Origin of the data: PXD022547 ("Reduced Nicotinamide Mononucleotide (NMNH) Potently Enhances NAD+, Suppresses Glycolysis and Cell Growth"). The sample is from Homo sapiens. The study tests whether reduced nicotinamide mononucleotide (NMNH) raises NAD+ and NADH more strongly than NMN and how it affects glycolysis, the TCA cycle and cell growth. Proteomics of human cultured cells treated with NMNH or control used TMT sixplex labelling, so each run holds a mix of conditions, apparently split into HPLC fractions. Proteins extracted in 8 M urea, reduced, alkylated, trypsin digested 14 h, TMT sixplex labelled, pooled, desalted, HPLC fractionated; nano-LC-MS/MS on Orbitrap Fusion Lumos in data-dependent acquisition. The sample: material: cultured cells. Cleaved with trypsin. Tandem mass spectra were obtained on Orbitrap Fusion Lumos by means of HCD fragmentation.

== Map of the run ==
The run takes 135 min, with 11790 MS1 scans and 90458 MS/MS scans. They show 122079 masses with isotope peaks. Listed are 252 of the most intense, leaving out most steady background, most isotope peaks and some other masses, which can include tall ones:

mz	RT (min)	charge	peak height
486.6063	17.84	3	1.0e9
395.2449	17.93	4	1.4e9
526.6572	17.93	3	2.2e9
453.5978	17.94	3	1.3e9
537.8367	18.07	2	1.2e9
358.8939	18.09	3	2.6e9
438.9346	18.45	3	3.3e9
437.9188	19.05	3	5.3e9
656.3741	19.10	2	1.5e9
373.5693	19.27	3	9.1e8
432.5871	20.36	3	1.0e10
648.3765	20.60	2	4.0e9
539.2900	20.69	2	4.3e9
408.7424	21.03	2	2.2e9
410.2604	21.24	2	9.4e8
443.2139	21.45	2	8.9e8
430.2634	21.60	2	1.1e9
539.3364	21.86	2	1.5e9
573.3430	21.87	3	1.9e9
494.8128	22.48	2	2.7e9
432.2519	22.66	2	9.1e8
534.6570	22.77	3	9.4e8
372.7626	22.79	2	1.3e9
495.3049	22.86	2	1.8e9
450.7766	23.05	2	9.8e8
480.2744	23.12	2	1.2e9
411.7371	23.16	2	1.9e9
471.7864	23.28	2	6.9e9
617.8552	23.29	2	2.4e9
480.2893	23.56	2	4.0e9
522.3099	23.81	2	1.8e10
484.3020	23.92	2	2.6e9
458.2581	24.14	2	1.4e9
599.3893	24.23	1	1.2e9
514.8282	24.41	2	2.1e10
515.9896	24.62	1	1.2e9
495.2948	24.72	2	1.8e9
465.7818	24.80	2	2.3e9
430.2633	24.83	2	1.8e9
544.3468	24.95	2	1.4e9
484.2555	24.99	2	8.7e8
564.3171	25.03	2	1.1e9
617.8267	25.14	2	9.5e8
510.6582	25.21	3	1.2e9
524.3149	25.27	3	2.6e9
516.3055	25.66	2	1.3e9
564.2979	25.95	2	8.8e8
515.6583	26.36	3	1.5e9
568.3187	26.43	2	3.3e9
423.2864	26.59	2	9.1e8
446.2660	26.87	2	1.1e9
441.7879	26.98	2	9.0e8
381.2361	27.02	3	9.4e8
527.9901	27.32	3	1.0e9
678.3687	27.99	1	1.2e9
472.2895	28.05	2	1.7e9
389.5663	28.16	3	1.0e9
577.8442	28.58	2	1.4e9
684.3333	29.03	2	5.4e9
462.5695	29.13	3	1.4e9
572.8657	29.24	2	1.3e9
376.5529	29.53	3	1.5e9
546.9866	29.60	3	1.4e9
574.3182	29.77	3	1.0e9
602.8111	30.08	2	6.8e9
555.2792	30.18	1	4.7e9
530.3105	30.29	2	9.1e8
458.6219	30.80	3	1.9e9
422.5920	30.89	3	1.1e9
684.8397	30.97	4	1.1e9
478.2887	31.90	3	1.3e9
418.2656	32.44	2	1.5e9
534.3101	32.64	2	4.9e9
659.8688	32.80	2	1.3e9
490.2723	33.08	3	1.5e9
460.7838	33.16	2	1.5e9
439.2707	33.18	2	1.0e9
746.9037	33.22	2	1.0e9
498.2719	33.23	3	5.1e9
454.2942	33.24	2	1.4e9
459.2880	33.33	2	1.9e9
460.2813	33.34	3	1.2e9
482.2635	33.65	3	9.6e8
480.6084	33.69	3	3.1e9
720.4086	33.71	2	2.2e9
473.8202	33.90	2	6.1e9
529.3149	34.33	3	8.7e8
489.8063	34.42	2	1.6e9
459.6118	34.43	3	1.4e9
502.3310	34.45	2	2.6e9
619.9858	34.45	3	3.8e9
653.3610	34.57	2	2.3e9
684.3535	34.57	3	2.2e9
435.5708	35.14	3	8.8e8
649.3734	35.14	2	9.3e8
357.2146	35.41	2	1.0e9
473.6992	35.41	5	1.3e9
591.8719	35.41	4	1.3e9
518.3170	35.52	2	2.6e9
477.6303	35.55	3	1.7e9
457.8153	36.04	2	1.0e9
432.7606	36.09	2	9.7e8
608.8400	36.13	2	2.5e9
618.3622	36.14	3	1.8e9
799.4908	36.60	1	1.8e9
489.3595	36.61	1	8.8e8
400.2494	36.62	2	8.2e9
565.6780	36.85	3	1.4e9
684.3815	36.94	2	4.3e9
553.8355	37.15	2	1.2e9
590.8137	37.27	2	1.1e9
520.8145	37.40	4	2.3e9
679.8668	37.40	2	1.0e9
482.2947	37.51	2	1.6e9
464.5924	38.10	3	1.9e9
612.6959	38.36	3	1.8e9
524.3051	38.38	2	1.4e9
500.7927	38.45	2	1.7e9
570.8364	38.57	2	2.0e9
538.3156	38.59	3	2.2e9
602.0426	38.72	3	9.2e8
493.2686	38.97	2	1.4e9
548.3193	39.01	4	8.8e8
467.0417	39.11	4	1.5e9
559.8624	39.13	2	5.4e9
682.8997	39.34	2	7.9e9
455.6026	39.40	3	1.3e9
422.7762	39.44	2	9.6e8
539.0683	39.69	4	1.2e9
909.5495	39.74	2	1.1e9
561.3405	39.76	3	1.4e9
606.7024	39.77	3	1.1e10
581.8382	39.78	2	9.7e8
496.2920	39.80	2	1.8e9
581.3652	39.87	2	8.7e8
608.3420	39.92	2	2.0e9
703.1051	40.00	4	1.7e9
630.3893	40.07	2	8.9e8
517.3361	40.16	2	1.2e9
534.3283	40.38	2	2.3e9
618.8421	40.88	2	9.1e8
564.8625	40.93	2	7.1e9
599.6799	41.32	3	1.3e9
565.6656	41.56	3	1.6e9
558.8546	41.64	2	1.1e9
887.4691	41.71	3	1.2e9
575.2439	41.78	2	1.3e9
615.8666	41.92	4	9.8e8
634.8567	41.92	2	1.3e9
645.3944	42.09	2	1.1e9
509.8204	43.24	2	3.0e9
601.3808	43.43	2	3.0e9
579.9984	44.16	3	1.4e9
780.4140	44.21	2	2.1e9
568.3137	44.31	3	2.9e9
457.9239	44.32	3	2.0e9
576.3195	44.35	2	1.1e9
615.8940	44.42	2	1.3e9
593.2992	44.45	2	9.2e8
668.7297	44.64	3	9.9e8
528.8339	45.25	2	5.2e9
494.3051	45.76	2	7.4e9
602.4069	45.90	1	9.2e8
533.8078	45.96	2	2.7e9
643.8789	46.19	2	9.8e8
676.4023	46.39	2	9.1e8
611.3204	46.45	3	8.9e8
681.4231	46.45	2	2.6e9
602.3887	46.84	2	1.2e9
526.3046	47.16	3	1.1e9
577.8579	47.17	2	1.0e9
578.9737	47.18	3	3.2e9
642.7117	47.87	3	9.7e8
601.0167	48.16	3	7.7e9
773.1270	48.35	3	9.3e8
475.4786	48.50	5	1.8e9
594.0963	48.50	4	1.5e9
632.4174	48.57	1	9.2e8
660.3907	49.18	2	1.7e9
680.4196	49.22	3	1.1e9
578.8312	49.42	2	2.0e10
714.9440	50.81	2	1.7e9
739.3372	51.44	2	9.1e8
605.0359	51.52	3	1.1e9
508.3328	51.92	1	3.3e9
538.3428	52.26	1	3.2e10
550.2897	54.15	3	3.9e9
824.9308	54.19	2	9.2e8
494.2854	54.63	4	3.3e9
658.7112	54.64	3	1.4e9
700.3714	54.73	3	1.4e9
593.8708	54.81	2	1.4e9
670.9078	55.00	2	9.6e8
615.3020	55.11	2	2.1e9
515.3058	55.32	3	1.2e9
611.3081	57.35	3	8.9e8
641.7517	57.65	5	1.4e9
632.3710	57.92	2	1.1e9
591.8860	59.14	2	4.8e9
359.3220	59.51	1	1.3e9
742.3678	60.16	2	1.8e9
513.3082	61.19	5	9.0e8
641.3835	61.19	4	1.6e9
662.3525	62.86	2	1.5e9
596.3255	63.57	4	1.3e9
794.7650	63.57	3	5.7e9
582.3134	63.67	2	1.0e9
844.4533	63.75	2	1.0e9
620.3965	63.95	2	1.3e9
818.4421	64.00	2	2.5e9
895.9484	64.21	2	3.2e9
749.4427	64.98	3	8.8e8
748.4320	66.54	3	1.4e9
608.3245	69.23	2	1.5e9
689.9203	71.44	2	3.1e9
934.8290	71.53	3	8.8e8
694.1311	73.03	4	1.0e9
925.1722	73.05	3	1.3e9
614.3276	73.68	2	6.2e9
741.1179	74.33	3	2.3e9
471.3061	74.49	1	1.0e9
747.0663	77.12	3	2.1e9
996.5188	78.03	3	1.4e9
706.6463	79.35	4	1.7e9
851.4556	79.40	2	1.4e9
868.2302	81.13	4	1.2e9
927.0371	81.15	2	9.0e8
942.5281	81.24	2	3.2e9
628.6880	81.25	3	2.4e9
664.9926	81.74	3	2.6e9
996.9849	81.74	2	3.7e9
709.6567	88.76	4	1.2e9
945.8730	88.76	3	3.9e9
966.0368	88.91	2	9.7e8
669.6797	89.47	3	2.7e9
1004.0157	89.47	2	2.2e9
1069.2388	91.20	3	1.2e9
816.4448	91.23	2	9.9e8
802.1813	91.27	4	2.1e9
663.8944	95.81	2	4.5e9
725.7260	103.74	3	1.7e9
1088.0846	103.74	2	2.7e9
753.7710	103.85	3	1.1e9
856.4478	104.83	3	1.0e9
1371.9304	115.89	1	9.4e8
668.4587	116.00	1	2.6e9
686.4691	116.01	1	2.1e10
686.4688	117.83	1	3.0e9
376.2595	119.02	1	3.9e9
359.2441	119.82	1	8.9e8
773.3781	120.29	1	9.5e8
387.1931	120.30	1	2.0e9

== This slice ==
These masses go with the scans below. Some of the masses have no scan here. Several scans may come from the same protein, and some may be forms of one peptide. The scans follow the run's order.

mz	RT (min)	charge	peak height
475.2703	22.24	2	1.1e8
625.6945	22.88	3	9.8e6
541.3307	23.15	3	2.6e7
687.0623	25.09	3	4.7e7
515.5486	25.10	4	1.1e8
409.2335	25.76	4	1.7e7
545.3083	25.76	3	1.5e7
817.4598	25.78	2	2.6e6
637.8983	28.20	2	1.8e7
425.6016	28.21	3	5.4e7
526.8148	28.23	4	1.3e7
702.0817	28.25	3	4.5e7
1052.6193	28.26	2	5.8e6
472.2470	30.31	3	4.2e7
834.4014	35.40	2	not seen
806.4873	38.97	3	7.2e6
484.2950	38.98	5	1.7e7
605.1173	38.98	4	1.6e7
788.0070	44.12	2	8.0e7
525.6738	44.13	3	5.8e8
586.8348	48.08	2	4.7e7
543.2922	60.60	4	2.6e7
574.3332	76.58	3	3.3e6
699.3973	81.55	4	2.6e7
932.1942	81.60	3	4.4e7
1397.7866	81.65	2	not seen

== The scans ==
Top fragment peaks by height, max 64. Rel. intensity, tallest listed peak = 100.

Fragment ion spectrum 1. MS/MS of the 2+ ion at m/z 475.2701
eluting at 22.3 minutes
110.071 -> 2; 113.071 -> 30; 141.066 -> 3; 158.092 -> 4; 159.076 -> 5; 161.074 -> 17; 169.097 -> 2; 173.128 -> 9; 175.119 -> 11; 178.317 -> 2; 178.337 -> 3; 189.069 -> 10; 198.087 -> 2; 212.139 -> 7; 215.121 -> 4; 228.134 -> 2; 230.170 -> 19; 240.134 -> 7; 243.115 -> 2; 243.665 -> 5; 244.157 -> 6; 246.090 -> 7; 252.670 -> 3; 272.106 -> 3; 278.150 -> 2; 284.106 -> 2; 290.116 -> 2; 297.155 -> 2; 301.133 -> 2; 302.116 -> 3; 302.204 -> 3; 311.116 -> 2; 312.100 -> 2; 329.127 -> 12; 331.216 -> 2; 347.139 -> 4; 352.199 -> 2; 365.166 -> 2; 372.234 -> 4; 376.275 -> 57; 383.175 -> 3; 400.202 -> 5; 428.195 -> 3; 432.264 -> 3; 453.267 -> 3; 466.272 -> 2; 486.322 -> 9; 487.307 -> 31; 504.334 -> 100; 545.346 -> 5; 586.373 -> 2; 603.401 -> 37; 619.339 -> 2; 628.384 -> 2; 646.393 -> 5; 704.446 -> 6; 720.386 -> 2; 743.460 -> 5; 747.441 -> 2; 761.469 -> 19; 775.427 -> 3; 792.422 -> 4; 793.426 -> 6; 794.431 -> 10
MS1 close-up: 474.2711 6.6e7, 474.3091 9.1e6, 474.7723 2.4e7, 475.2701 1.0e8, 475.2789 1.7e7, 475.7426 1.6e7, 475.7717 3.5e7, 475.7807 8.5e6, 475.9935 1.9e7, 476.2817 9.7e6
Fragment annotation:
y1 +K[TMT6plex] 376.275
y2 +Q 504.334
y3 +V 603.401
y4 +T 704.446
y5 +G 761.469
b2 +GM 189.069
b3 +G 246.090
b4 +T 347.139
y2-H2O 486.322
y2-NH3 487.307
y3-NH3 586.373
y5-H2O 743.460
y5-H2O²⁺ 372.234
b4-H2O 329.127
b5-H2O 428.195
a2 161.074
GT-H2O internal 141.066
GT internal 159.076
VQ internal 228.134
MGT-H2O internal 272.106
MGT internal 290.116
whole tag 230.170
Best hit: GMGTVQK[TMT6plex]
Confidence: very high

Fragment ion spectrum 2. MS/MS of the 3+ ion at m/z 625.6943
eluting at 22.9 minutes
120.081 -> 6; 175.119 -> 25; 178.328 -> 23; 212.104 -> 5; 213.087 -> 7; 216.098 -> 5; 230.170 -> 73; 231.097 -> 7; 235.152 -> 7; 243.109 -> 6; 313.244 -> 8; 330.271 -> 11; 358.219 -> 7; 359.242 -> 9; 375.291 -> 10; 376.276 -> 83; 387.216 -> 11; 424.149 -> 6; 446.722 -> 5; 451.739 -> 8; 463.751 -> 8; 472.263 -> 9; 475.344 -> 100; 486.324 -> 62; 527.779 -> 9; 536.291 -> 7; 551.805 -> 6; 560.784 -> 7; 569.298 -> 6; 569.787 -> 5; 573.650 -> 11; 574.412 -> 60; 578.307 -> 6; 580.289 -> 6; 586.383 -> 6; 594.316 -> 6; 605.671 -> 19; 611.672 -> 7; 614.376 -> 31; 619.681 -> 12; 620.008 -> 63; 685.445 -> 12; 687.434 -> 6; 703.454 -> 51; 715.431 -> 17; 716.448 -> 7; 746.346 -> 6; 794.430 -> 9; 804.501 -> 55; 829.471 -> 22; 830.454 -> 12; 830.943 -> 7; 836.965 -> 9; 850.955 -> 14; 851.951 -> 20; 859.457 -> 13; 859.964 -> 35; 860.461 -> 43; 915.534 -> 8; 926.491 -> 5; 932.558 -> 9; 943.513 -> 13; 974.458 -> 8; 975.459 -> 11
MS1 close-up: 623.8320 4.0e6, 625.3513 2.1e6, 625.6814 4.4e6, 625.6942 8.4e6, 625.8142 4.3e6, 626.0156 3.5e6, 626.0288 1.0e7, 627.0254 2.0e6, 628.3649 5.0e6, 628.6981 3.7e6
Fragment annotation:
y1 +K[TMT6plex] 376.276
y2 +V 475.344
y3 +V 574.412
y4 +E 703.454
y5 +T 804.501
y6 +Q 932.558
b2 +K[TMT6plex]Q 486.324
b3 +Q 614.376
b4 +T 715.431
b4²⁺ 358.219
b5 +N 829.471
b6 +N 943.513
b6²⁺ 472.263
b7²⁺ +Q 536.291
y4-H2O 685.445
y6-NH3 915.534
b2-NH3²⁺ 235.152
b6-NH3 926.491
b6-NH3²⁺ 463.751
b7-NH3²⁺ 527.779
b8-NH3²⁺ 578.307
a1 330.271
a3 586.383
a4 687.434
TE-H2O internal 213.087
TN internal 216.098
TE internal 231.097
NQ internal 243.109
whole tag 230.170
Best hit: K[TMT6plex]QQTNNQTEVVK[TMT6plex]
Confidence: very high

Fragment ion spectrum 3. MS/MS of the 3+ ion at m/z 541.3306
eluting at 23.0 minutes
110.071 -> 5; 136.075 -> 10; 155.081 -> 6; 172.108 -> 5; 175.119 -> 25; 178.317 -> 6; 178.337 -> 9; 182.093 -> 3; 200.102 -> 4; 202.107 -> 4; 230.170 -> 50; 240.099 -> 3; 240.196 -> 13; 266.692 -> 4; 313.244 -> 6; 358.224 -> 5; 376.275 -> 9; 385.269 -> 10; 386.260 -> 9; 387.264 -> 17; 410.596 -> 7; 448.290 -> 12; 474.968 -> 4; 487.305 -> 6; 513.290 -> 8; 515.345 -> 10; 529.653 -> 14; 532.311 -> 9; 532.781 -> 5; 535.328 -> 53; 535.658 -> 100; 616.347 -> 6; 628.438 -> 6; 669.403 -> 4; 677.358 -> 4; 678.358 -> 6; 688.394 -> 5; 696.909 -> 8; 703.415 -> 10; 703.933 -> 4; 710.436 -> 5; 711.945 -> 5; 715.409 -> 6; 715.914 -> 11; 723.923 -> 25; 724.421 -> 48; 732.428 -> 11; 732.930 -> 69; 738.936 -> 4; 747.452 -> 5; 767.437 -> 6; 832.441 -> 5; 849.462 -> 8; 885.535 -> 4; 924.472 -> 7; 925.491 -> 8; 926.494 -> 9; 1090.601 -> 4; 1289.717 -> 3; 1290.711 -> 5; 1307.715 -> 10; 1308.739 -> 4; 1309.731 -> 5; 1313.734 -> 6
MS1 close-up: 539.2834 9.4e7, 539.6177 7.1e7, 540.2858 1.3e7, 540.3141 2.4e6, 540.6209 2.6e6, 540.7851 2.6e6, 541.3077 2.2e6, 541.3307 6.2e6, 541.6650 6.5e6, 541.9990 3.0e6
Fragment annotation:
y1 +R 175.119
y2²⁺ +K[TMT6plex] 266.692
y4²⁺ +QI 387.264
y7²⁺ +YK[TMT6plex]E 711.945
y7³⁺ 474.968
y8²⁺ +A 747.452
b2 +QA 200.102
b5 +YK[TMT6plex]E 849.462
b7 +QI 1090.601
y2-NH3 515.345
y3-NH3 628.438
y5-NH3 885.535
y8-NH3²⁺ 738.936
b2-H2O 182.093
b5-NH3 832.441
b8-NH3²⁺ 715.914
a2 172.108
p-H2O³⁺ 535.328
p-NH3³⁺ 535.658
immonium Y 136.075
whole tag 230.170
Best hit: QAYK[TMT6plex]EQIK[TMT6plex]R
Confidence: high

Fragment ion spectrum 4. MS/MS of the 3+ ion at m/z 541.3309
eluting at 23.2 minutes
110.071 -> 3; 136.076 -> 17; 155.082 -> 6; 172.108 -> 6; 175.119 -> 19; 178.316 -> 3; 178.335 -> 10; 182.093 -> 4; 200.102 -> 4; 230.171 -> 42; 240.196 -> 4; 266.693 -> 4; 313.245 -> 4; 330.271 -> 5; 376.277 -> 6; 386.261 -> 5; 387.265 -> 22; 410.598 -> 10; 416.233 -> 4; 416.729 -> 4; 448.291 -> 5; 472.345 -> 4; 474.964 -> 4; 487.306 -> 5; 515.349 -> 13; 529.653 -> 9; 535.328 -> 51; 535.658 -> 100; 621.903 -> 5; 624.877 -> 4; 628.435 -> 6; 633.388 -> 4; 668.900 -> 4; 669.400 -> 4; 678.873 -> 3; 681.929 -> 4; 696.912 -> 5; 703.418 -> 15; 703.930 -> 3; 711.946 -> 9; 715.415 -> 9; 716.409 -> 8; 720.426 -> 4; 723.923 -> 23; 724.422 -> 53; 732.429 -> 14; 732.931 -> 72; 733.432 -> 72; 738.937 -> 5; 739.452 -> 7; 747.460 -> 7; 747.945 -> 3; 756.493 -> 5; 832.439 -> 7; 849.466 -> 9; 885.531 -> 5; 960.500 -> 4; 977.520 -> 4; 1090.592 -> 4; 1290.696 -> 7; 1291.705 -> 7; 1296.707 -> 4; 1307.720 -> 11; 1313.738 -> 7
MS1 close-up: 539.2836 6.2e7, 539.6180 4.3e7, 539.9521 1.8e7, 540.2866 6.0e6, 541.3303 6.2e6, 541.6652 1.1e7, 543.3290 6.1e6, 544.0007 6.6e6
The same precursor as scan 3 and at about the same time. Shared peaks include scan 3's b5, b7, y1, y2²⁺, y4²⁺, y7²⁺, y7³⁺ and y8²⁺.
Fragment annotation:
y1 +R 175.119
y2²⁺ +K[TMT6plex] 266.693
y4²⁺ +QI 387.265
y7²⁺ +YK[TMT6plex]E 711.946
y7³⁺ 474.964
y8²⁺ +A 747.460
b2 +QA 200.102
b4 +YK[TMT6plex] 720.426
b5 +E 849.466
b6 +Q 977.520
b7 +I 1090.592
y2-NH3 515.349
y3-NH3 628.435
y4-NH3 756.493
y5-NH3 885.531
y6-NH3²⁺ 621.903
y8-NH3²⁺ 738.937
b2-H2O 182.093
b5-NH3 832.439
b5-H2O²⁺ 416.233
b5-NH3²⁺ 416.729
b6-NH3 960.500
a2 172.108
p-H2O³⁺ 535.328
p-NH3³⁺ 535.658
K[TMT6plex]E internal 487.306
immonium Y 136.076
whole tag 230.171
Best hit: QAYK[TMT6plex]EQIK[TMT6plex]R
Confidence: very high

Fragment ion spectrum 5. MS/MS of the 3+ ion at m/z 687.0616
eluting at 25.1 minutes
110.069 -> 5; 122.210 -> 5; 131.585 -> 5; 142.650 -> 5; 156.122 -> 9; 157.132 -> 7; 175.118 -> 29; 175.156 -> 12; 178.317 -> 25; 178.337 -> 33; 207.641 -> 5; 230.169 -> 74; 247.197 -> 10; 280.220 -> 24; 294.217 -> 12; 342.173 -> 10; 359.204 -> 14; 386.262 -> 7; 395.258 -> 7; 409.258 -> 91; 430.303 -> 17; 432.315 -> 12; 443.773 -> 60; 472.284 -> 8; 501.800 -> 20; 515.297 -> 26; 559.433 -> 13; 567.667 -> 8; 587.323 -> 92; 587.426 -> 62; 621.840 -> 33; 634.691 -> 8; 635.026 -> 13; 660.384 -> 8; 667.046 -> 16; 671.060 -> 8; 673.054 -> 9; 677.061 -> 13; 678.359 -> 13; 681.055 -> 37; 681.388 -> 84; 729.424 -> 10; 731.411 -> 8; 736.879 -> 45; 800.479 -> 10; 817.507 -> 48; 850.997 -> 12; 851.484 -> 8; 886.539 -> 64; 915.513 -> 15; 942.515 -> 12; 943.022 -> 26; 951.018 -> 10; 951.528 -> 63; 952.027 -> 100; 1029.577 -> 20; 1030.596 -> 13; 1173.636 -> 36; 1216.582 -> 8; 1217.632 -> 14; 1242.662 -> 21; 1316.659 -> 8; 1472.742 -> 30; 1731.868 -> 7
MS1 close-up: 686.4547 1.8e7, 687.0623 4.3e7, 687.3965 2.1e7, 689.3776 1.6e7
Fragment annotation:
y1 +R 175.118
y3 +PS 359.204
y5 +TK[TMT6plex] 817.507
y5²⁺ 409.258
y7 +PD 1029.577
y7²⁺ 515.297
y9 +GS 1173.636
y9²⁺ 587.323
y12 +PSD 1472.742
y12²⁺ 736.879
b1 +[TMT6plex]-K[TMT6plex] 587.426
b1²⁺ 294.217
b3²⁺ +PS 386.262
b4 +D 886.539
b4²⁺ 443.773
b5²⁺ +G 472.284
b6 +S 1030.596
b8 +PD 1242.662
b8²⁺ 621.840
b10²⁺ +TK[TMT6plex] 850.997
b12²⁺ +PS 943.022
y3-NH3 342.173
y5-NH3 800.479
y6-NH3 915.513
a1 559.433
p-H2O³⁺ 681.055
p-NH3³⁺ 681.388
whole tag 230.169
Best hit: [TMT6plex]-K[TMT6plex]PSDGSPDTK[TMT6plex]PSR
Confidence: very high

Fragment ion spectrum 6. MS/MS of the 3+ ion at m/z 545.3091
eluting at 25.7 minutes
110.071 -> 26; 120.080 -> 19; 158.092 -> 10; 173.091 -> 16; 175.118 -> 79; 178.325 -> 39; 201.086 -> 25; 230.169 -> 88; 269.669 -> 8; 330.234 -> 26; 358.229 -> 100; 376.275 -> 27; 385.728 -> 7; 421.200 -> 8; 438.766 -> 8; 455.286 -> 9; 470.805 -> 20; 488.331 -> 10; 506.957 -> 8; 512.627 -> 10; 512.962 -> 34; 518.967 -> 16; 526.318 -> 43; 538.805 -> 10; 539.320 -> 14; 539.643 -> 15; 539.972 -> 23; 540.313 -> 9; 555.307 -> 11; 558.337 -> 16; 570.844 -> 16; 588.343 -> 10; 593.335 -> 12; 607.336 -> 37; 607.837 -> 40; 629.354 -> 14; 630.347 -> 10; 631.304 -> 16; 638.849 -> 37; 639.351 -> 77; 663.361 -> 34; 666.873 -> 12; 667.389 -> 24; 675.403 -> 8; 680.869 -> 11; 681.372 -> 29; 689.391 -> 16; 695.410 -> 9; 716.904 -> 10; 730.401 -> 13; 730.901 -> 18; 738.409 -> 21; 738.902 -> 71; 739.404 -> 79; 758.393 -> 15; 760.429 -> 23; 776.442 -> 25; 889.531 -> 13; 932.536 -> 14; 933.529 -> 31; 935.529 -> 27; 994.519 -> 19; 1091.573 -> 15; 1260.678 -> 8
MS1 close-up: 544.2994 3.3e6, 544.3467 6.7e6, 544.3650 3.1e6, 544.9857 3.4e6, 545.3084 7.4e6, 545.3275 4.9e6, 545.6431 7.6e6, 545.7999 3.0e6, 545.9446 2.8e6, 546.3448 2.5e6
Fragment annotation:
y1 +R 175.118
y5 629.354
y6 +E 758.393
y11²⁺ 638.849
b1 +[TMT6plex]-Q 358.229
b2 +P 455.286
b3 +A 526.318
b6²⁺ +PPR 438.766
b8²⁺ +EA 538.805
b9²⁺ +H 607.336
b10²⁺ +F 680.869
b11²⁺ +V 730.401
y1-NH3 158.092
y8-NH3 994.519
y9-NH3 1091.573
a1 330.234
immonium H 110.071
immonium F 120.080
whole tag 230.169
b9²⁺ M+1 607.837
b11²⁺ M+1 730.901
Best hit: [TMT6plex]-QPAPPREAHFVR
Confidence: very high

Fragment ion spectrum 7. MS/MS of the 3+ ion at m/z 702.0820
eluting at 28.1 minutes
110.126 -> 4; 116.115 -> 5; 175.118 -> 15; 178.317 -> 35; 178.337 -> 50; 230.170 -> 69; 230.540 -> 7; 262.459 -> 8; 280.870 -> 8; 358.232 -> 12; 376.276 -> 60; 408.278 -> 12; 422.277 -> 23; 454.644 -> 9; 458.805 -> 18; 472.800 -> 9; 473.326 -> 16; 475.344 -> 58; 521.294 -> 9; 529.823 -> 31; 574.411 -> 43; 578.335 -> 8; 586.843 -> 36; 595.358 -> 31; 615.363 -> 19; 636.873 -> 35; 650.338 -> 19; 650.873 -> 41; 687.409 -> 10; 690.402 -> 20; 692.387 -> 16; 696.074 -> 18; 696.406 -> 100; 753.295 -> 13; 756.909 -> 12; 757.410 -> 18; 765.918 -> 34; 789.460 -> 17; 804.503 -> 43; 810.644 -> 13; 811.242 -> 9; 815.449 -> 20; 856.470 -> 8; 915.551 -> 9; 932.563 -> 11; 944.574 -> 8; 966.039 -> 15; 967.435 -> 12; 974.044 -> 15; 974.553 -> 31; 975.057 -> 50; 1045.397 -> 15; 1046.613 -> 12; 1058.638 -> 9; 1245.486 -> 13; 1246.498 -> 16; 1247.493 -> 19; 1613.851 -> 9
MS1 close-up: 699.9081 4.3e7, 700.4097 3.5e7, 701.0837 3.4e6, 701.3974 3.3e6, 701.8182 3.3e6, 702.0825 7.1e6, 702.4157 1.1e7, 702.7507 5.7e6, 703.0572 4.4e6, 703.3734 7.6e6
Against scan 2, this peptide measures about 229.16 Da heavier. Shared peaks include that scan's y1, y2, y3, y5 and y6. Shifted by that mass, divided by the ion's charge: scan 2's b4²⁺ to 472.800, b5 to 1058.638, b6²⁺ to 586.843, b7²⁺ to 650.873.
Fragment annotation:
y1 +K[TMT6plex] 376.276
y2 +V 475.344
y3 +V 574.411
y5 +TE 804.503
y6 +Q 932.563
y7 +N 1046.613
b3²⁺ +[TMT6plex]-K[TMT6plex]QQ 422.277
b4²⁺ +T 472.800
b5 +N 1058.638
b5²⁺ 529.823
b6²⁺ +N 586.843
b7²⁺ +Q 650.873
b9²⁺ +TE 765.918
b10²⁺ +V 815.449
b6-NH3²⁺ 578.335
b8-H2O²⁺ 692.387
b9-H2O²⁺ 756.909
b9-NH3²⁺ 757.410
b11-NH3²⁺ 856.470
p-H2O³⁺ 696.074
p-NH3³⁺ 696.406
whole tag 230.170
Best hit: [TMT6plex]-K[TMT6plex]QQTNNQTEVVK[TMT6plex]
Confidence: very high

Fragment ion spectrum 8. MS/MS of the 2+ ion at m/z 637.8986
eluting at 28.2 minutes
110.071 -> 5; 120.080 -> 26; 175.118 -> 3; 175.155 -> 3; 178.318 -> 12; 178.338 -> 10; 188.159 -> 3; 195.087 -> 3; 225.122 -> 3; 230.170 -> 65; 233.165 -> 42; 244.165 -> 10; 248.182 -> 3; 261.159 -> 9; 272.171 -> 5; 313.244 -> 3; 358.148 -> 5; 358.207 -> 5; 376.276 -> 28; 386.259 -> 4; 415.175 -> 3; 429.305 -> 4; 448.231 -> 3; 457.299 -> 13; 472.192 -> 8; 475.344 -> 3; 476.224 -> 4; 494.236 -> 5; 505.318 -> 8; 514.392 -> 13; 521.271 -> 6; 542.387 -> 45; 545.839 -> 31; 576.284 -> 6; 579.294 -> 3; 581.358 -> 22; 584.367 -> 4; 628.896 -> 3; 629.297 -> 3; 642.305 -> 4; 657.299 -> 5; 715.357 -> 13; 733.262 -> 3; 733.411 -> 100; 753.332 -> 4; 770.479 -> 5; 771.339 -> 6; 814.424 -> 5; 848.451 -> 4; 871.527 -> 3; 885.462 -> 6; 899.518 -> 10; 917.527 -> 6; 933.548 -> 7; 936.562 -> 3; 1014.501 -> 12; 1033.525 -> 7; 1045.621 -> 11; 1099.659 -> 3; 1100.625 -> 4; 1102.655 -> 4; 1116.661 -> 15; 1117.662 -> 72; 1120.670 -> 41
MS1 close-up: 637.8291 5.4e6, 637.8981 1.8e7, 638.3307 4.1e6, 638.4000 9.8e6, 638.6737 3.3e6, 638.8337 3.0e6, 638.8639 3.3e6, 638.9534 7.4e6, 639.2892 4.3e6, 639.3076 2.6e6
Fragment annotation:
y1 +K[TMT6plex] 376.276
y2 +E 505.318
y4 +PM 733.411
y5²⁺ +K[TMT6plex] 545.839
y6²⁺ +A 581.358
b3 +LAK[TMT6plex] 542.387
b5 +PM 770.479
b6 +E 899.518
y4-H2O²⁺ 358.207
a3 514.392
a6 871.527
p-H2O²⁺ 628.896
whole tag 230.170
Best hit: LAK[TMT6plex]PMEK[TMT6plex]
Confidence: high

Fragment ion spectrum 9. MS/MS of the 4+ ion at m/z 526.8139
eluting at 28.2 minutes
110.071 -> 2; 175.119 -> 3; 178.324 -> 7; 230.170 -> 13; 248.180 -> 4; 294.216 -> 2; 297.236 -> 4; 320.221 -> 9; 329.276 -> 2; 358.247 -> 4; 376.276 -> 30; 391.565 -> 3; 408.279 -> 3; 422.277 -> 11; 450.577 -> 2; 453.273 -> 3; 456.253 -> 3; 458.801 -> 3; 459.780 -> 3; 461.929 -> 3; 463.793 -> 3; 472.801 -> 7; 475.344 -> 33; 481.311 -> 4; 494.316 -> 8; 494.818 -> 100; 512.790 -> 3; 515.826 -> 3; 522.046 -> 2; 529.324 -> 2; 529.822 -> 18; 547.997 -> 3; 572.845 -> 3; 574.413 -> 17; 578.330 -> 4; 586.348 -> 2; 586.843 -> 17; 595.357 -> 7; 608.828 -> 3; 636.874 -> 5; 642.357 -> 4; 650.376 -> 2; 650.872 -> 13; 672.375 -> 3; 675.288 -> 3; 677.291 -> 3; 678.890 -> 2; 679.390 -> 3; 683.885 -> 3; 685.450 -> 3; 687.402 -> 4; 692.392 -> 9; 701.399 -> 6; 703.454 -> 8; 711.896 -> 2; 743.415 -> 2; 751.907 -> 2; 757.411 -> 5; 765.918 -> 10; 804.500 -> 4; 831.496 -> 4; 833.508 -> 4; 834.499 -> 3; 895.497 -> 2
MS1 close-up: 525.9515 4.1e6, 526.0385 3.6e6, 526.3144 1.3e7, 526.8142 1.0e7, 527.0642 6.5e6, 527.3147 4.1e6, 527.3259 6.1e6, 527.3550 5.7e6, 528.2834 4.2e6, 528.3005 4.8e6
The same neutral mass as scan 7, in a different charge state and at about the same time. Recurring here: scan 7's b5²⁺, b6²⁺, b7²⁺, b9²⁺, y1, y2, y3 and y5.
Fragment annotation:
y1 +K[TMT6plex] 376.276
y2 +V 475.344
y3 +V 574.413
y4 +E 703.454
y5 +T 804.500
b1²⁺ +[TMT6plex]-K[TMT6plex] 294.216
b2²⁺ +Q 358.247
b3²⁺ +Q 422.277
b4²⁺ +T 472.801
b5²⁺ +N 529.822
b6²⁺ +N 586.843
b7²⁺ +Q 650.872
b8²⁺ +T 701.399
b9²⁺ +E 765.918
y4-H2O 685.450
b4-H2O²⁺ 463.793
b6-NH3²⁺ 578.330
b7-NH3²⁺ 642.357
b8-H2O²⁺ 692.392
b9-NH3²⁺ 757.411
whole tag 230.170
Best hit: [TMT6plex]-K[TMT6plex]QQTNNQTEVVK[TMT6plex]
Confidence: very high

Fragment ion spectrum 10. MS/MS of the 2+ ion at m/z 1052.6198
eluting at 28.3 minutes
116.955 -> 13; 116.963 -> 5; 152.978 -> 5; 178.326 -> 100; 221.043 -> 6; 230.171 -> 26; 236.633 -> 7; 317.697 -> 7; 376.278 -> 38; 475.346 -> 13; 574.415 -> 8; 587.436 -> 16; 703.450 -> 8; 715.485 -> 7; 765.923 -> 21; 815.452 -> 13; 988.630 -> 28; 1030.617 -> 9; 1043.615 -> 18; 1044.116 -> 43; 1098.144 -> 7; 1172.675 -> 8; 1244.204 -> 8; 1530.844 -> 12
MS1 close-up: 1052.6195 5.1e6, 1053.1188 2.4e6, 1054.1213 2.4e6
The same neutral mass as scan 7, at another charge and at about the same time. Shared peaks include scan 7's b9²⁺, b10²⁺, y1, y2 and y3.
Fragment annotation:
y1 +K[TMT6plex] 376.278
y2 +V 475.346
y3 +V 574.415
y4 +E 703.450
b1 +[TMT6plex]-K[TMT6plex] 587.436
b2 +Q 715.485
b6 1172.675
b9 +QTE 1530.844
b9²⁺ 765.923
b10²⁺ +V 815.452
p-H2O²⁺ 1043.615
p-NH3²⁺ 1044.116
whole tag 230.171
Best hit: [TMT6plex]-K[TMT6plex]QQTNNQTEVVK[TMT6plex]
Confidence: very high

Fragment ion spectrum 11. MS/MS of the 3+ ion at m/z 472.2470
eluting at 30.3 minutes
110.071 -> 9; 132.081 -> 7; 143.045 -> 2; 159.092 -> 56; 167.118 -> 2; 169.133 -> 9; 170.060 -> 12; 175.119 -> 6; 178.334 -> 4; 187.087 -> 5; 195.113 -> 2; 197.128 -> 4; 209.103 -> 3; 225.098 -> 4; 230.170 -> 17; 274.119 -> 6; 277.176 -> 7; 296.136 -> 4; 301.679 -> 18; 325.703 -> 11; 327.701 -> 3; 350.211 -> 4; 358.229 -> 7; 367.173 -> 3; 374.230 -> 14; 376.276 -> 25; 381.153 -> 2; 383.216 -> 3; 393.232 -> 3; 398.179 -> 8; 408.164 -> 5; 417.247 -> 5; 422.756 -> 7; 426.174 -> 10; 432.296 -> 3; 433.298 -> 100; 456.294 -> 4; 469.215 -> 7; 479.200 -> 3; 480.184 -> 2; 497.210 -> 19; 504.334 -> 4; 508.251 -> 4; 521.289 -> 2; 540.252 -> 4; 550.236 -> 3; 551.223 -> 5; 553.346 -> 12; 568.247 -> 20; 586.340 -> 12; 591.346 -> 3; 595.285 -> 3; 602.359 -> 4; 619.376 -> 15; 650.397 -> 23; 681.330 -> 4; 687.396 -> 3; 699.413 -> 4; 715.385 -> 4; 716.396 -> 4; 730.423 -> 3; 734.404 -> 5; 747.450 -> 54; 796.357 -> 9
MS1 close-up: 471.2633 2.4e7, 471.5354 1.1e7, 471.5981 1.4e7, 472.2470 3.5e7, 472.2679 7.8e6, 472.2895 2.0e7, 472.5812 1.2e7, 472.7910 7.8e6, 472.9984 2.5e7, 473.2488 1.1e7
Fragment annotation:
y1 +K[TMT6plex] 376.276
y2 +G 433.298
y3 +W 619.376
y4 +D 734.404
b4 426.174
b5 +A 497.210
b6 +A 568.247
b7 +I 681.330
b8 +D 796.357
y3-NH3²⁺ 301.679
y4-H2O 716.396
b4-H2O 408.164
b5-H2O 479.200
b5-NH3 480.184
b6-H2O 550.236
b6-NH3 551.223
a4 398.179
a5 469.215
a6 540.252
HA internal 209.103
SH internal 225.098
SHA internal 296.136
SHAA internal 367.173
immonium H 110.071
immonium W 159.092
whole tag 230.170
Best hit: SNSHAAIDWGK[TMT6plex]
Confidence: very high

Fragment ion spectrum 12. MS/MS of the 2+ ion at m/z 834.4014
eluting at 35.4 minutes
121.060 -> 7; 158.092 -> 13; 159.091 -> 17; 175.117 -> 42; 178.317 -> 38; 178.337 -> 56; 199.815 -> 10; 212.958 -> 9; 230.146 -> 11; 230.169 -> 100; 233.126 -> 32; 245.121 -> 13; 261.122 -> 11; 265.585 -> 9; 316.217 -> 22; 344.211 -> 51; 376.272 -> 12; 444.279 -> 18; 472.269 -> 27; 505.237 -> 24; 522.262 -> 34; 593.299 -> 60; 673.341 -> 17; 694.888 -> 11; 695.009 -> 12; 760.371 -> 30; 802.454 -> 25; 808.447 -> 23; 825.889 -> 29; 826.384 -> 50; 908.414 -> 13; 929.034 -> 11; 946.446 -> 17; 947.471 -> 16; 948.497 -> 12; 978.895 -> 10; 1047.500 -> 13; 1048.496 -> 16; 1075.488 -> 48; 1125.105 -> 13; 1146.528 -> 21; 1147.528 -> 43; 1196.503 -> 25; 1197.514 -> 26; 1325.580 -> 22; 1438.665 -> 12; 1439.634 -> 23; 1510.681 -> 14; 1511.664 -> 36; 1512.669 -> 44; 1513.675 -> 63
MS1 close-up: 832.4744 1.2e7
Fragment annotation:
y1 +R 175.117
y4 +PYS 522.262
y5 +A 593.299
y7 +WE 908.414
b1 +[TMT6plex]-N 344.211
b2 +Q 472.269
b5 +GGS 673.341
b6 +S 760.371
b7 +W 946.446
b8 +E 1075.488
b9 +A 1146.528
y1-NH3 158.092
y2-NH3 245.121
y4-NH3 505.237
a1 316.217
a2 444.279
a8 1047.500
p-NH3²⁺ 825.889
immonium W 159.091
whole tag 230.169
p-NH3²⁺ M+1 826.384
a8 M+1 1048.496
Best hit: [TMT6plex]-NQGGSSWEAPYSR
Confidence: very high

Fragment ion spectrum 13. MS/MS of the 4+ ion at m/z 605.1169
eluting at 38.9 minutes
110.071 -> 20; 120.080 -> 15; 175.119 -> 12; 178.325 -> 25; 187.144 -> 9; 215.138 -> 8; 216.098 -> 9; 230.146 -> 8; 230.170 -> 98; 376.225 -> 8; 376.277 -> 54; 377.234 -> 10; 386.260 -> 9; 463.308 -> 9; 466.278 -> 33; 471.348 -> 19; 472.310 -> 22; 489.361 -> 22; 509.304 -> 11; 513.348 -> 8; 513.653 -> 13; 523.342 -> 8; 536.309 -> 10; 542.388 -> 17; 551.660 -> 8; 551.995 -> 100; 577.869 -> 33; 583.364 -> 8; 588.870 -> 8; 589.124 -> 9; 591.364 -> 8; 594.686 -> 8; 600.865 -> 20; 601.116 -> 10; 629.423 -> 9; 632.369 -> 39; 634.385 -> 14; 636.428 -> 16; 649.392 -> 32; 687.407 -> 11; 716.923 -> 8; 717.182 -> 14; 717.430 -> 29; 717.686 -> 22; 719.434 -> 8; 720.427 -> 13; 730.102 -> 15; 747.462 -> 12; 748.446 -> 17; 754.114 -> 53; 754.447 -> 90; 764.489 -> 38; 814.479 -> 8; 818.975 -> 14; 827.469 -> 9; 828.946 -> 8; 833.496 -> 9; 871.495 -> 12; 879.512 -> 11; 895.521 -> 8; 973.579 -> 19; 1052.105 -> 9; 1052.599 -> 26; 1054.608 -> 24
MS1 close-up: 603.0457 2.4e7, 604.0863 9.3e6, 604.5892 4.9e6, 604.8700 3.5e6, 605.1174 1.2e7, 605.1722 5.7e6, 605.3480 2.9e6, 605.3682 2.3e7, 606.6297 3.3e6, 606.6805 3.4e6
Fragment annotation:
y1 +K[TMT6plex] 376.277
y2 +L 489.361
y3 +F 636.428
y4 +Q 764.489
y5 +D 879.512
y8²⁺ +LRD 632.369
y12²⁺ 973.579
y12³⁺ 649.392
b2 +NK[TMT6plex] 472.310
b5²⁺ +PVK[TMT6plex] 513.348
b6²⁺ +E 577.869
b9³⁺ +LRD 513.653
b10³⁺ +D 551.995
b11³⁺ +Q 594.686
y2-H2O 471.348
y4-NH3 747.462
b10-NH3²⁺ 818.975
p-NH3⁴⁺ 600.865
immonium F 120.080
whole tag 230.170
p-NH3⁴⁺ M+1 601.116
Best hit: NK[TMT6plex]PVK[TMT6plex]ELRDDQFLK[TMT6plex]
Confidence: very high

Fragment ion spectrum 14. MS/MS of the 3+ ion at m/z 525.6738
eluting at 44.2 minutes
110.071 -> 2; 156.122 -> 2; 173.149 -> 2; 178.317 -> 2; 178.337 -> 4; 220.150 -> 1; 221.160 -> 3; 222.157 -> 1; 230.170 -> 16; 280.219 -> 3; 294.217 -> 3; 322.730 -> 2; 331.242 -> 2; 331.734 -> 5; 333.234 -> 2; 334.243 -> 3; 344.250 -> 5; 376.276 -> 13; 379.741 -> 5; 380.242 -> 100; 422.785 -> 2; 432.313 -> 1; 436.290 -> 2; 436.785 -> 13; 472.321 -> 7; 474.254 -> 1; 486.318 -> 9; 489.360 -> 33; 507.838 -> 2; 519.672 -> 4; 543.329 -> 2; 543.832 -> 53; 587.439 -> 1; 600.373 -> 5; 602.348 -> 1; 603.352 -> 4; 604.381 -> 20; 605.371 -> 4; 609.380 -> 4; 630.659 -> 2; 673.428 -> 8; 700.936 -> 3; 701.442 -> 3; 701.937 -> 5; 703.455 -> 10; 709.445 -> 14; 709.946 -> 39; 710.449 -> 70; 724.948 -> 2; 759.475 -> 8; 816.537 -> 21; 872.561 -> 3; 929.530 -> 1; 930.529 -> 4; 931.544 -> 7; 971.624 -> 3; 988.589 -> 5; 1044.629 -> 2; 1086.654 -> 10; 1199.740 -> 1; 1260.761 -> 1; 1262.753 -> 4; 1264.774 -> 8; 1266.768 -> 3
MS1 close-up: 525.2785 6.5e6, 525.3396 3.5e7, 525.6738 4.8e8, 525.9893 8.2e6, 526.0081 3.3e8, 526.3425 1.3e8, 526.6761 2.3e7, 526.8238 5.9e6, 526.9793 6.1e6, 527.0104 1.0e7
Fragment annotation:
y1 +K[TMT6plex] 376.276
y2 +I 489.360
y3 +D 604.381
y4 +V 703.455
y5 +I 816.537
y7 +GD 988.589
b1²⁺ +[TMT6plex]-K[TMT6plex] 294.217
b2²⁺ +G 322.730
b3 +D 759.475
b3²⁺ 380.242
b4 +I 872.561
b4²⁺ 436.785
b5 +V 971.624
b5²⁺ 486.318
b6 +D 1086.654
b6²⁺ 543.832
b7 +I 1199.740
b7²⁺ 600.373
p-H2O³⁺ 519.672
whole tag 230.170
Best hit: [TMT6plex]-K[TMT6plex]GDIVDIK[TMT6plex]
Confidence: very high

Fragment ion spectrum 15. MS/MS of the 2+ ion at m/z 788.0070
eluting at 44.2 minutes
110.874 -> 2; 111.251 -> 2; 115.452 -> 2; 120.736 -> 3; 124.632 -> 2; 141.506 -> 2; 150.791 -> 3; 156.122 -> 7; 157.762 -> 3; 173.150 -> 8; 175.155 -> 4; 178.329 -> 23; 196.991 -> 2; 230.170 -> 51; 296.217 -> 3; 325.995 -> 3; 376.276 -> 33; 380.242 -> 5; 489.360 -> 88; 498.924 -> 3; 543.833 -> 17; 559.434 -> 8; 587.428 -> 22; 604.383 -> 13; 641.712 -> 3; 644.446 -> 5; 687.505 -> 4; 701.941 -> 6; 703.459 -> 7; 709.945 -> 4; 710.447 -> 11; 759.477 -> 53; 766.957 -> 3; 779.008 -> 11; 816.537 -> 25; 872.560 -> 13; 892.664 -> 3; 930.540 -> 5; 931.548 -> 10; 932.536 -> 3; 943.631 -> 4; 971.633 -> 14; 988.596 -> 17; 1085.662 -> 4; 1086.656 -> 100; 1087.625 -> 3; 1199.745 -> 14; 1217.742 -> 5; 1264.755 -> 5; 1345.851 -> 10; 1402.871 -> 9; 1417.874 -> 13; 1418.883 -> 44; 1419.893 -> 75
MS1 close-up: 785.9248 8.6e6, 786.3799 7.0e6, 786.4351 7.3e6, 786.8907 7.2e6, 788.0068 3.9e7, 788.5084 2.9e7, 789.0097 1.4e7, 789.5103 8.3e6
Same neutral mass as scan 14, at another charge and at about the same time. Shared peaks include scan 14's b6²⁺, b7, y1, y2, y3, y4, y5 and y7.
Fragment annotation:
y1 +K[TMT6plex] 376.276
y2 +I 489.360
y3 +D 604.383
y4 +V 703.459
y5 +I 816.537
y7 +GD 988.596
b1 +[TMT6plex]-K[TMT6plex] 587.428
b2 +G 644.446
b3 +D 759.477
b4 +I 872.560
b5 +V 971.633
b6 +D 1086.656
b6²⁺ 543.833
b7 +I 1199.745
a1 559.434
a5 943.631
p-H2O²⁺ 779.008
whole tag 230.170
Best hit: [TMT6plex]-K[TMT6plex]GDIVDIK[TMT6plex]
Confidence: very high

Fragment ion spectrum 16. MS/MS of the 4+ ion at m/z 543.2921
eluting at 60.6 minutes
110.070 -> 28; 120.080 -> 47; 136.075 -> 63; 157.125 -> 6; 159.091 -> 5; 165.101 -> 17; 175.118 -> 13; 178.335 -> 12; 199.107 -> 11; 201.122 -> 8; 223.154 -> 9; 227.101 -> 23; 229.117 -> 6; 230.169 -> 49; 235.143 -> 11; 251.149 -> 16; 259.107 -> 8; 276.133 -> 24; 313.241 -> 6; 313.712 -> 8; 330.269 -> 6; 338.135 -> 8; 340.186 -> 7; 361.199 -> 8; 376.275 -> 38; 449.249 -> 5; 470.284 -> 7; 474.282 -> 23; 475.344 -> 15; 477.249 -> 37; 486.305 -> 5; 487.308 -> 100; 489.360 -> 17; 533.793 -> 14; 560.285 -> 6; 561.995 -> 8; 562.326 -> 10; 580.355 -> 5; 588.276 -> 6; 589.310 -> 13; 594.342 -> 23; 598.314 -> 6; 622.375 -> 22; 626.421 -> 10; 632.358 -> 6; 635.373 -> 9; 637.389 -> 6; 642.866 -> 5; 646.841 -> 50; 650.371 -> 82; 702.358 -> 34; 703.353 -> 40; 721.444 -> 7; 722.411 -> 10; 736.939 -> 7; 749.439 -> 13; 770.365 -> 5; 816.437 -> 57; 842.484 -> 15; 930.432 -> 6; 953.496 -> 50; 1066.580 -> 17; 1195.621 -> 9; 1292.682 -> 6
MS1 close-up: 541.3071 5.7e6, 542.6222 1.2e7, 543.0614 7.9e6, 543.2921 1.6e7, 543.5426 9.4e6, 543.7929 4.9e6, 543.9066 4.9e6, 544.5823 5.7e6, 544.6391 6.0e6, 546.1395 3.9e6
Fragment annotation:
y1 +R 175.118
y2 +W 361.199
y3 +L 474.282
y4 +D 589.310
y5 +N 703.353
y6 +I 816.437
y7 +H 953.496
y7²⁺ 477.249
y8 +L 1066.580
y8²⁺ 533.793
y9 +E 1195.621
y9²⁺ 598.314
y10 +P 1292.682
y10²⁺ 646.841
b2 +K[TMT6plex]E 487.308
b3 +Y 650.371
b4 +V 749.439
y11-H2O²⁺ 702.358
b2-NH3 470.284
b3-H2O 632.358
a1 330.269
a3 622.375
a4 721.444
EP-CO internal 199.107
VE-CO internal 201.122
LH-CO internal 223.154
EP internal 227.101
VE internal 229.117
LH internal 251.149
PEL internal 340.186
immonium H 110.070
immonium Y 136.075
immonium W 159.091
whole tag 230.169
Best hit: K[TMT6plex]EYVEPELHINDLWR
Confidence: very high

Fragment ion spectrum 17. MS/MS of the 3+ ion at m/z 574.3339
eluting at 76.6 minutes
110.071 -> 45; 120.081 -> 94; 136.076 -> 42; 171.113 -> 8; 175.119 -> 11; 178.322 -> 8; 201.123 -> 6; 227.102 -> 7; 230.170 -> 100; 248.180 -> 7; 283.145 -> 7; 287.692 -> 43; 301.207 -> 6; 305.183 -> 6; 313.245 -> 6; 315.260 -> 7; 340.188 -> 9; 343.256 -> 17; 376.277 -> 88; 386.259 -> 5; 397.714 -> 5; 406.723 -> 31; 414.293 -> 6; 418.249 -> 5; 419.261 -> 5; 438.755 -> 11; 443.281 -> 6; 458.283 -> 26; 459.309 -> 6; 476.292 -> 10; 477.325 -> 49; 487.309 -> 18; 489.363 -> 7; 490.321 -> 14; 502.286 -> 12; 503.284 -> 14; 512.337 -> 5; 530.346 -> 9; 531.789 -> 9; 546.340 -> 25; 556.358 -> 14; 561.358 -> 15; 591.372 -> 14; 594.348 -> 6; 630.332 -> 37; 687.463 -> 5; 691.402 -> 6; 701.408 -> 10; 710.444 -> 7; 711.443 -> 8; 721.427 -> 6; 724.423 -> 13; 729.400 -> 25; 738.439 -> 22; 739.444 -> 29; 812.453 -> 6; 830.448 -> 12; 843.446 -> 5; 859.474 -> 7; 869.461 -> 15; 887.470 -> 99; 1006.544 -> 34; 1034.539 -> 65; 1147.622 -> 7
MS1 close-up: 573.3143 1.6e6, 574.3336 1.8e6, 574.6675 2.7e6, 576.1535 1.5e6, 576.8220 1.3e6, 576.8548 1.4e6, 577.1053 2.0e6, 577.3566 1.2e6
Fragment annotation:
y1 +K[TMT6plex] 376.277
y2 +T 477.325
y3²⁺ +P 287.692
y4 +I 687.463
y8²⁺ 546.340
b1 +[TMT6plex]-L 343.256
b2 +D 458.283
b4 +N[Deamidated]G 630.332
b5 +V 729.400
b6 +T 830.448
b7 +G 887.470
b8 +F 1034.539
b9 +I 1147.622
y2-H2O 459.309
b7-H2O 869.461
a1 315.260
a5 701.408
a7 859.474
a8 1006.544
VT internal 201.123
immonium F 120.081
whole tag 230.170
Best hit: [TMT6plex]-LDN[Deamidated]GVTGFIPTK[TMT6plex]
Confidence: very high

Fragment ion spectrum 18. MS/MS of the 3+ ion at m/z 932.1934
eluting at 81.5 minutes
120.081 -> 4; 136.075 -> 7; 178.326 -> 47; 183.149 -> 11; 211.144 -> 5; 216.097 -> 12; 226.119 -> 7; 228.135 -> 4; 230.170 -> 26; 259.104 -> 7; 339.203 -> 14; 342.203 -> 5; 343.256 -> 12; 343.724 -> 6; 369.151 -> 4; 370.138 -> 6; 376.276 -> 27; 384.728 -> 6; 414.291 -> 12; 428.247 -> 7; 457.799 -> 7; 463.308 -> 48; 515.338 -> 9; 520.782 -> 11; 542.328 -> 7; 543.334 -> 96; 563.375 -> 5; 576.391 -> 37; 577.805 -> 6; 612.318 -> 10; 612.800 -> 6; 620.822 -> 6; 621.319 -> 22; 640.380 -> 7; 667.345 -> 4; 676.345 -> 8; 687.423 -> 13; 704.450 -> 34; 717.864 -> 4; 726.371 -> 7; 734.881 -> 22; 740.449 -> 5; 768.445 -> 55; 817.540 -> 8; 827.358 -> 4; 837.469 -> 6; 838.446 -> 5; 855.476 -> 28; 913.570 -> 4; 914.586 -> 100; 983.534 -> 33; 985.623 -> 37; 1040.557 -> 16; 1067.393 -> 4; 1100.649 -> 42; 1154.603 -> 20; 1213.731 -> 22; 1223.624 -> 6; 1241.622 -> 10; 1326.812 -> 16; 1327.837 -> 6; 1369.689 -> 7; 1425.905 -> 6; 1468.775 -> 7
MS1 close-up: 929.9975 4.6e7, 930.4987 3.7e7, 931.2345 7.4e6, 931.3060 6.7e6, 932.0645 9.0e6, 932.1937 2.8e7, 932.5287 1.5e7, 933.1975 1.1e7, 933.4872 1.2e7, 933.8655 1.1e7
Fragment annotation:
y1 +K[TMT6plex] 376.276
y2 +S 463.308
y3 +L 576.391
y4 +Q 704.450
y5 +I 817.540
y6 +P 914.586
y6²⁺ 457.799
y7 +A 985.623
y8 +D 1100.649
y9 +L 1213.731
y10 +L 1326.812
b1 +[TMT6plex]-L 343.256
b2 +A 414.291
b3 +E 543.334
b4 +P 640.380
b5 +Q 768.445
b6 +S 855.476
b7 +Q 983.534
b8 +G 1040.557
b9 +N 1154.603
b10 +S 1241.622
b11 +Q 1369.689
y4-NH3 687.423
y4-H2O²⁺ 343.724
b6-H2O 837.469
b6-NH3 838.446
b10-H2O 1223.624
a3 515.338
a5 740.449
PI-CO internal 183.149
PI internal 211.144
QS internal 216.097
PQ internal 226.119
QV internal 228.135
GNS internal 259.104
PIQ internal 339.203
LLD internal 342.203
SQVL internal 428.247
whole tag 230.170
Best hit: [TMT6plex]-LAEPQSQGNSQVLLDAPIQLSK[TMT6plex]
Confidence: very high

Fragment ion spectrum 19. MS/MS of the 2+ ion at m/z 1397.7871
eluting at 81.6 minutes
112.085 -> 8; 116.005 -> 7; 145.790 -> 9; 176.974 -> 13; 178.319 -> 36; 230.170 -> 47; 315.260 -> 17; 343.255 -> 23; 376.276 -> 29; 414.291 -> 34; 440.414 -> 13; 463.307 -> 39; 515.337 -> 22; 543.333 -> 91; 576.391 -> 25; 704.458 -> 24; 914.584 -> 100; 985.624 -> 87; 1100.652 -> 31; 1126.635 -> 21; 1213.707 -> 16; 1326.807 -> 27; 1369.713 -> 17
The same neutral mass as scan 18, in a different charge state and at about the same time. The peaks in common include that scan's y1, y2, y3, y4, y6, y7, y8 and y10.
Fragment annotation:
y1 +K[TMT6plex] 376.276
y2 +S 463.307
y3 +L 576.391
y4 +Q 704.458
y6 +PI 914.584
y7 +A 985.624
y8 +D 1100.652
y10 +LL 1326.807
y19²⁺ 1126.635
b1 +[TMT6plex]-L 343.255
b2 +A 414.291
b3 +E 543.333
a1 315.260
a3 515.337
whole tag 230.170
Best hit: [TMT6plex]-LAEPQSQGNSQVLLDAPIQLSK[TMT6plex]
Confidence: very high

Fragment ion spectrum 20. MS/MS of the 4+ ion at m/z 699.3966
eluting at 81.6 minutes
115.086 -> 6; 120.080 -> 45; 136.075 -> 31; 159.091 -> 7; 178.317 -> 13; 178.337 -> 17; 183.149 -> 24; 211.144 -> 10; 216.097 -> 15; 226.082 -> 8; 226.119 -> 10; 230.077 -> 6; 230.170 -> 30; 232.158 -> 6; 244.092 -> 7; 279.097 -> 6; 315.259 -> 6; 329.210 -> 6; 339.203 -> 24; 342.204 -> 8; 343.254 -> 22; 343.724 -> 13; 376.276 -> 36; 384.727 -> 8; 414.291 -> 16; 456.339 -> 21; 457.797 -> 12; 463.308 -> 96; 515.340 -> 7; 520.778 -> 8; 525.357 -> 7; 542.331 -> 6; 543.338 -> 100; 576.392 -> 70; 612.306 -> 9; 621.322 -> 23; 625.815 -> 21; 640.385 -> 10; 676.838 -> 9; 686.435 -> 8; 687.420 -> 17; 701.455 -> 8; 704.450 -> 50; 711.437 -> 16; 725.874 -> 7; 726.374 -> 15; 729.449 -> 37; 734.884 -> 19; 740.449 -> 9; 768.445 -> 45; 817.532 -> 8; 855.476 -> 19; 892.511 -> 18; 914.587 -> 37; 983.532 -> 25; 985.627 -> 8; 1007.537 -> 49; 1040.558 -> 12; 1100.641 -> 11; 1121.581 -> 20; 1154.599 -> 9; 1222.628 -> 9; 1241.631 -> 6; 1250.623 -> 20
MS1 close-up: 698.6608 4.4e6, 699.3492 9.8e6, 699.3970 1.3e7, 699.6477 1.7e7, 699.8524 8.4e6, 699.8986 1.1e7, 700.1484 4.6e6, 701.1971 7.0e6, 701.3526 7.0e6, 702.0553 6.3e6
Same neutral mass as scan 18, at another charge and at about the same time. Recurring here: that scan's y2, y3, y4, y5, y6, y6²⁺, y7 and y8.
Fragment annotation:
y1 +K[TMT6plex] 376.276
y2 +S 463.308
y2²⁺ 232.158
y3 +L 576.392
y4 +Q 704.450
y5 +I 817.532
y6 +P 914.587
y6²⁺ 457.797
y7 +A 985.627
y8 +D 1100.641
b1 +[TMT6plex]-L 343.254
b2 +A 414.291
b3 +E 543.338
b4 +P 640.385
b5 +Q 768.445
b6 +S 855.476
b7 +Q 983.532
b8 +G 1040.558
b9 +N 1154.599
b10 +S 1241.631
y4-H2O 686.435
y4-NH3 687.420
y4-H2O²⁺ 343.724
a1 315.259
a3 515.340
a5 740.449
PI-CO internal 183.149
PI internal 211.144
QS internal 216.097
PQ internal 226.119
PIQ internal 339.203
LLD internal 342.204
whole tag 230.170
Best hit: [TMT6plex]-LAEPQSQGNSQVLLDAPIQLSK[TMT6plex]
Confidence: very high

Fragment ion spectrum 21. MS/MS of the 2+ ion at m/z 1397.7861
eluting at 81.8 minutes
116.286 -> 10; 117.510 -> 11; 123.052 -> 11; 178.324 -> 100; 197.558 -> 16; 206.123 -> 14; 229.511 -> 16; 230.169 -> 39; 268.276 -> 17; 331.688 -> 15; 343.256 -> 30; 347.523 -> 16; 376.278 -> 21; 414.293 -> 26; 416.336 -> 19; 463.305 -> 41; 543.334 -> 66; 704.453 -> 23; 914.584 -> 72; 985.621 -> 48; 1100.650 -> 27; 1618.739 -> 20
The same neutral mass as scan 20, in a different charge state and at about the same time. Recurring here: that scan's b2, b3, y1, y2, y4, y6, y7 and y8.
Fragment annotation:
y1 +K[TMT6plex] 376.278
y2 +S 463.305
y4 +QL 704.453
y6 +PI 914.584
y7 +A 985.621
y8 +D 1100.650
b1 +[TMT6plex]-L 343.256
b2 +A 414.293
b3 +E 543.334
whole tag 230.169
Best hit: [TMT6plex]-LAEPQSQGNSQVLLDAPIQLSK[TMT6plex]
Confidence: high

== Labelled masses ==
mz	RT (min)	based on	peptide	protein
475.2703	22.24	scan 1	GMGTVQK[TMT6plex]	RPL21
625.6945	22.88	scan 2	K[TMT6plex]QQTNNQTEVVK[TMT6plex]	ZNF326
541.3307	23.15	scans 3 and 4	QAYK[TMT6plex]EQIK[TMT6plex]R	ZNF326
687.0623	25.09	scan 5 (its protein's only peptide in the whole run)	[TMT6plex]-K[TMT6plex]PSDGSPDTK[TMT6plex]PSR	PRCC (rests on one peptide)
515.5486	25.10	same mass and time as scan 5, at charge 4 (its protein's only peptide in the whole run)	[TMT6plex]-K[TMT6plex]PSDGSPDTK[TMT6plex]PSR	PRCC (rests on one peptide)
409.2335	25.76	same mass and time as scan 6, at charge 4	[TMT6plex]-QPAPPREAHFVR	RPL21
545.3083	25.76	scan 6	[TMT6plex]-QPAPPREAHFVR	RPL21
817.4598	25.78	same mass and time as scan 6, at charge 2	[TMT6plex]-QPAPPREAHFVR	RPL21
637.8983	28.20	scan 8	LAK[TMT6plex]PMEK[TMT6plex]	ZNF326
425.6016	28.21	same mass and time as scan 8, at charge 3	LAK[TMT6plex]PMEK[TMT6plex]	ZNF326
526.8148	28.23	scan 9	[TMT6plex]-K[TMT6plex]QQTNNQTEVVK[TMT6plex]	ZNF326
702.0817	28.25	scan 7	[TMT6plex]-K[TMT6plex]QQTNNQTEVVK[TMT6plex]	ZNF326
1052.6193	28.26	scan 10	[TMT6plex]-K[TMT6plex]QQTNNQTEVVK[TMT6plex]	ZNF326
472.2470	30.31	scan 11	SNSHAAIDWGK[TMT6plex]	SUPT6H
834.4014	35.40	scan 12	[TMT6plex]-NQGGSSWEAPYSR	ZNF326
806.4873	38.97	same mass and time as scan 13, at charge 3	NK[TMT6plex]PVK[TMT6plex]ELRDDQFLK[TMT6plex]	SUPT6H
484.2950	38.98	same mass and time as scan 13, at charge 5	NK[TMT6plex]PVK[TMT6plex]ELRDDQFLK[TMT6plex]	SUPT6H
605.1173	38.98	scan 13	NK[TMT6plex]PVK[TMT6plex]ELRDDQFLK[TMT6plex]	SUPT6H
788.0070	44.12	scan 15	[TMT6plex]-K[TMT6plex]GDIVDIK[TMT6plex]	RPL21
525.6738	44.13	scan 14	[TMT6plex]-K[TMT6plex]GDIVDIK[TMT6plex]	RPL21
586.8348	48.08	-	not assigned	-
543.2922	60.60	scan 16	K[TMT6plex]EYVEPELHINDLWR	SUPT6H
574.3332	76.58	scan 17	[TMT6plex]-LDN[Deamidated]GVTGFIPTK[TMT6plex]	SUPT6H
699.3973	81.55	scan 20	[TMT6plex]-LAEPQSQGNSQVLLDAPIQLSK[TMT6plex]	ABCF3
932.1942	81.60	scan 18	[TMT6plex]-LAEPQSQGNSQVLLDAPIQLSK[TMT6plex]	ABCF3
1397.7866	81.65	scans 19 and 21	[TMT6plex]-LAEPQSQGNSQVLLDAPIQLSK[TMT6plex]	ABCF3

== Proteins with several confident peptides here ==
- Scans 1, 6, 14 and 15: 3 peptides of Large ribosomal subunit protein eL21 (RPL21, P46778). These scans cover residues 36-50 and 131-142 of its 160 residues.
- Scans 2, 3, 4, 7, 8, 9, 10 and 12: 4 peptides of DBIRD complex subunit ZNF326 (ZNF326, Q5BKZ1). These scans cover residues 126-138, 258-264, 372-383 and 435-443 of its 582 residues.
- Scans 11, 13, 16 and 17: 4 peptides of Transcription elongation factor SPT6 (SUPT6H, Q7KZ85). These scans cover residues 381-395, 642-655, 1232-1243 and 1666-1676 of its 1726 residues.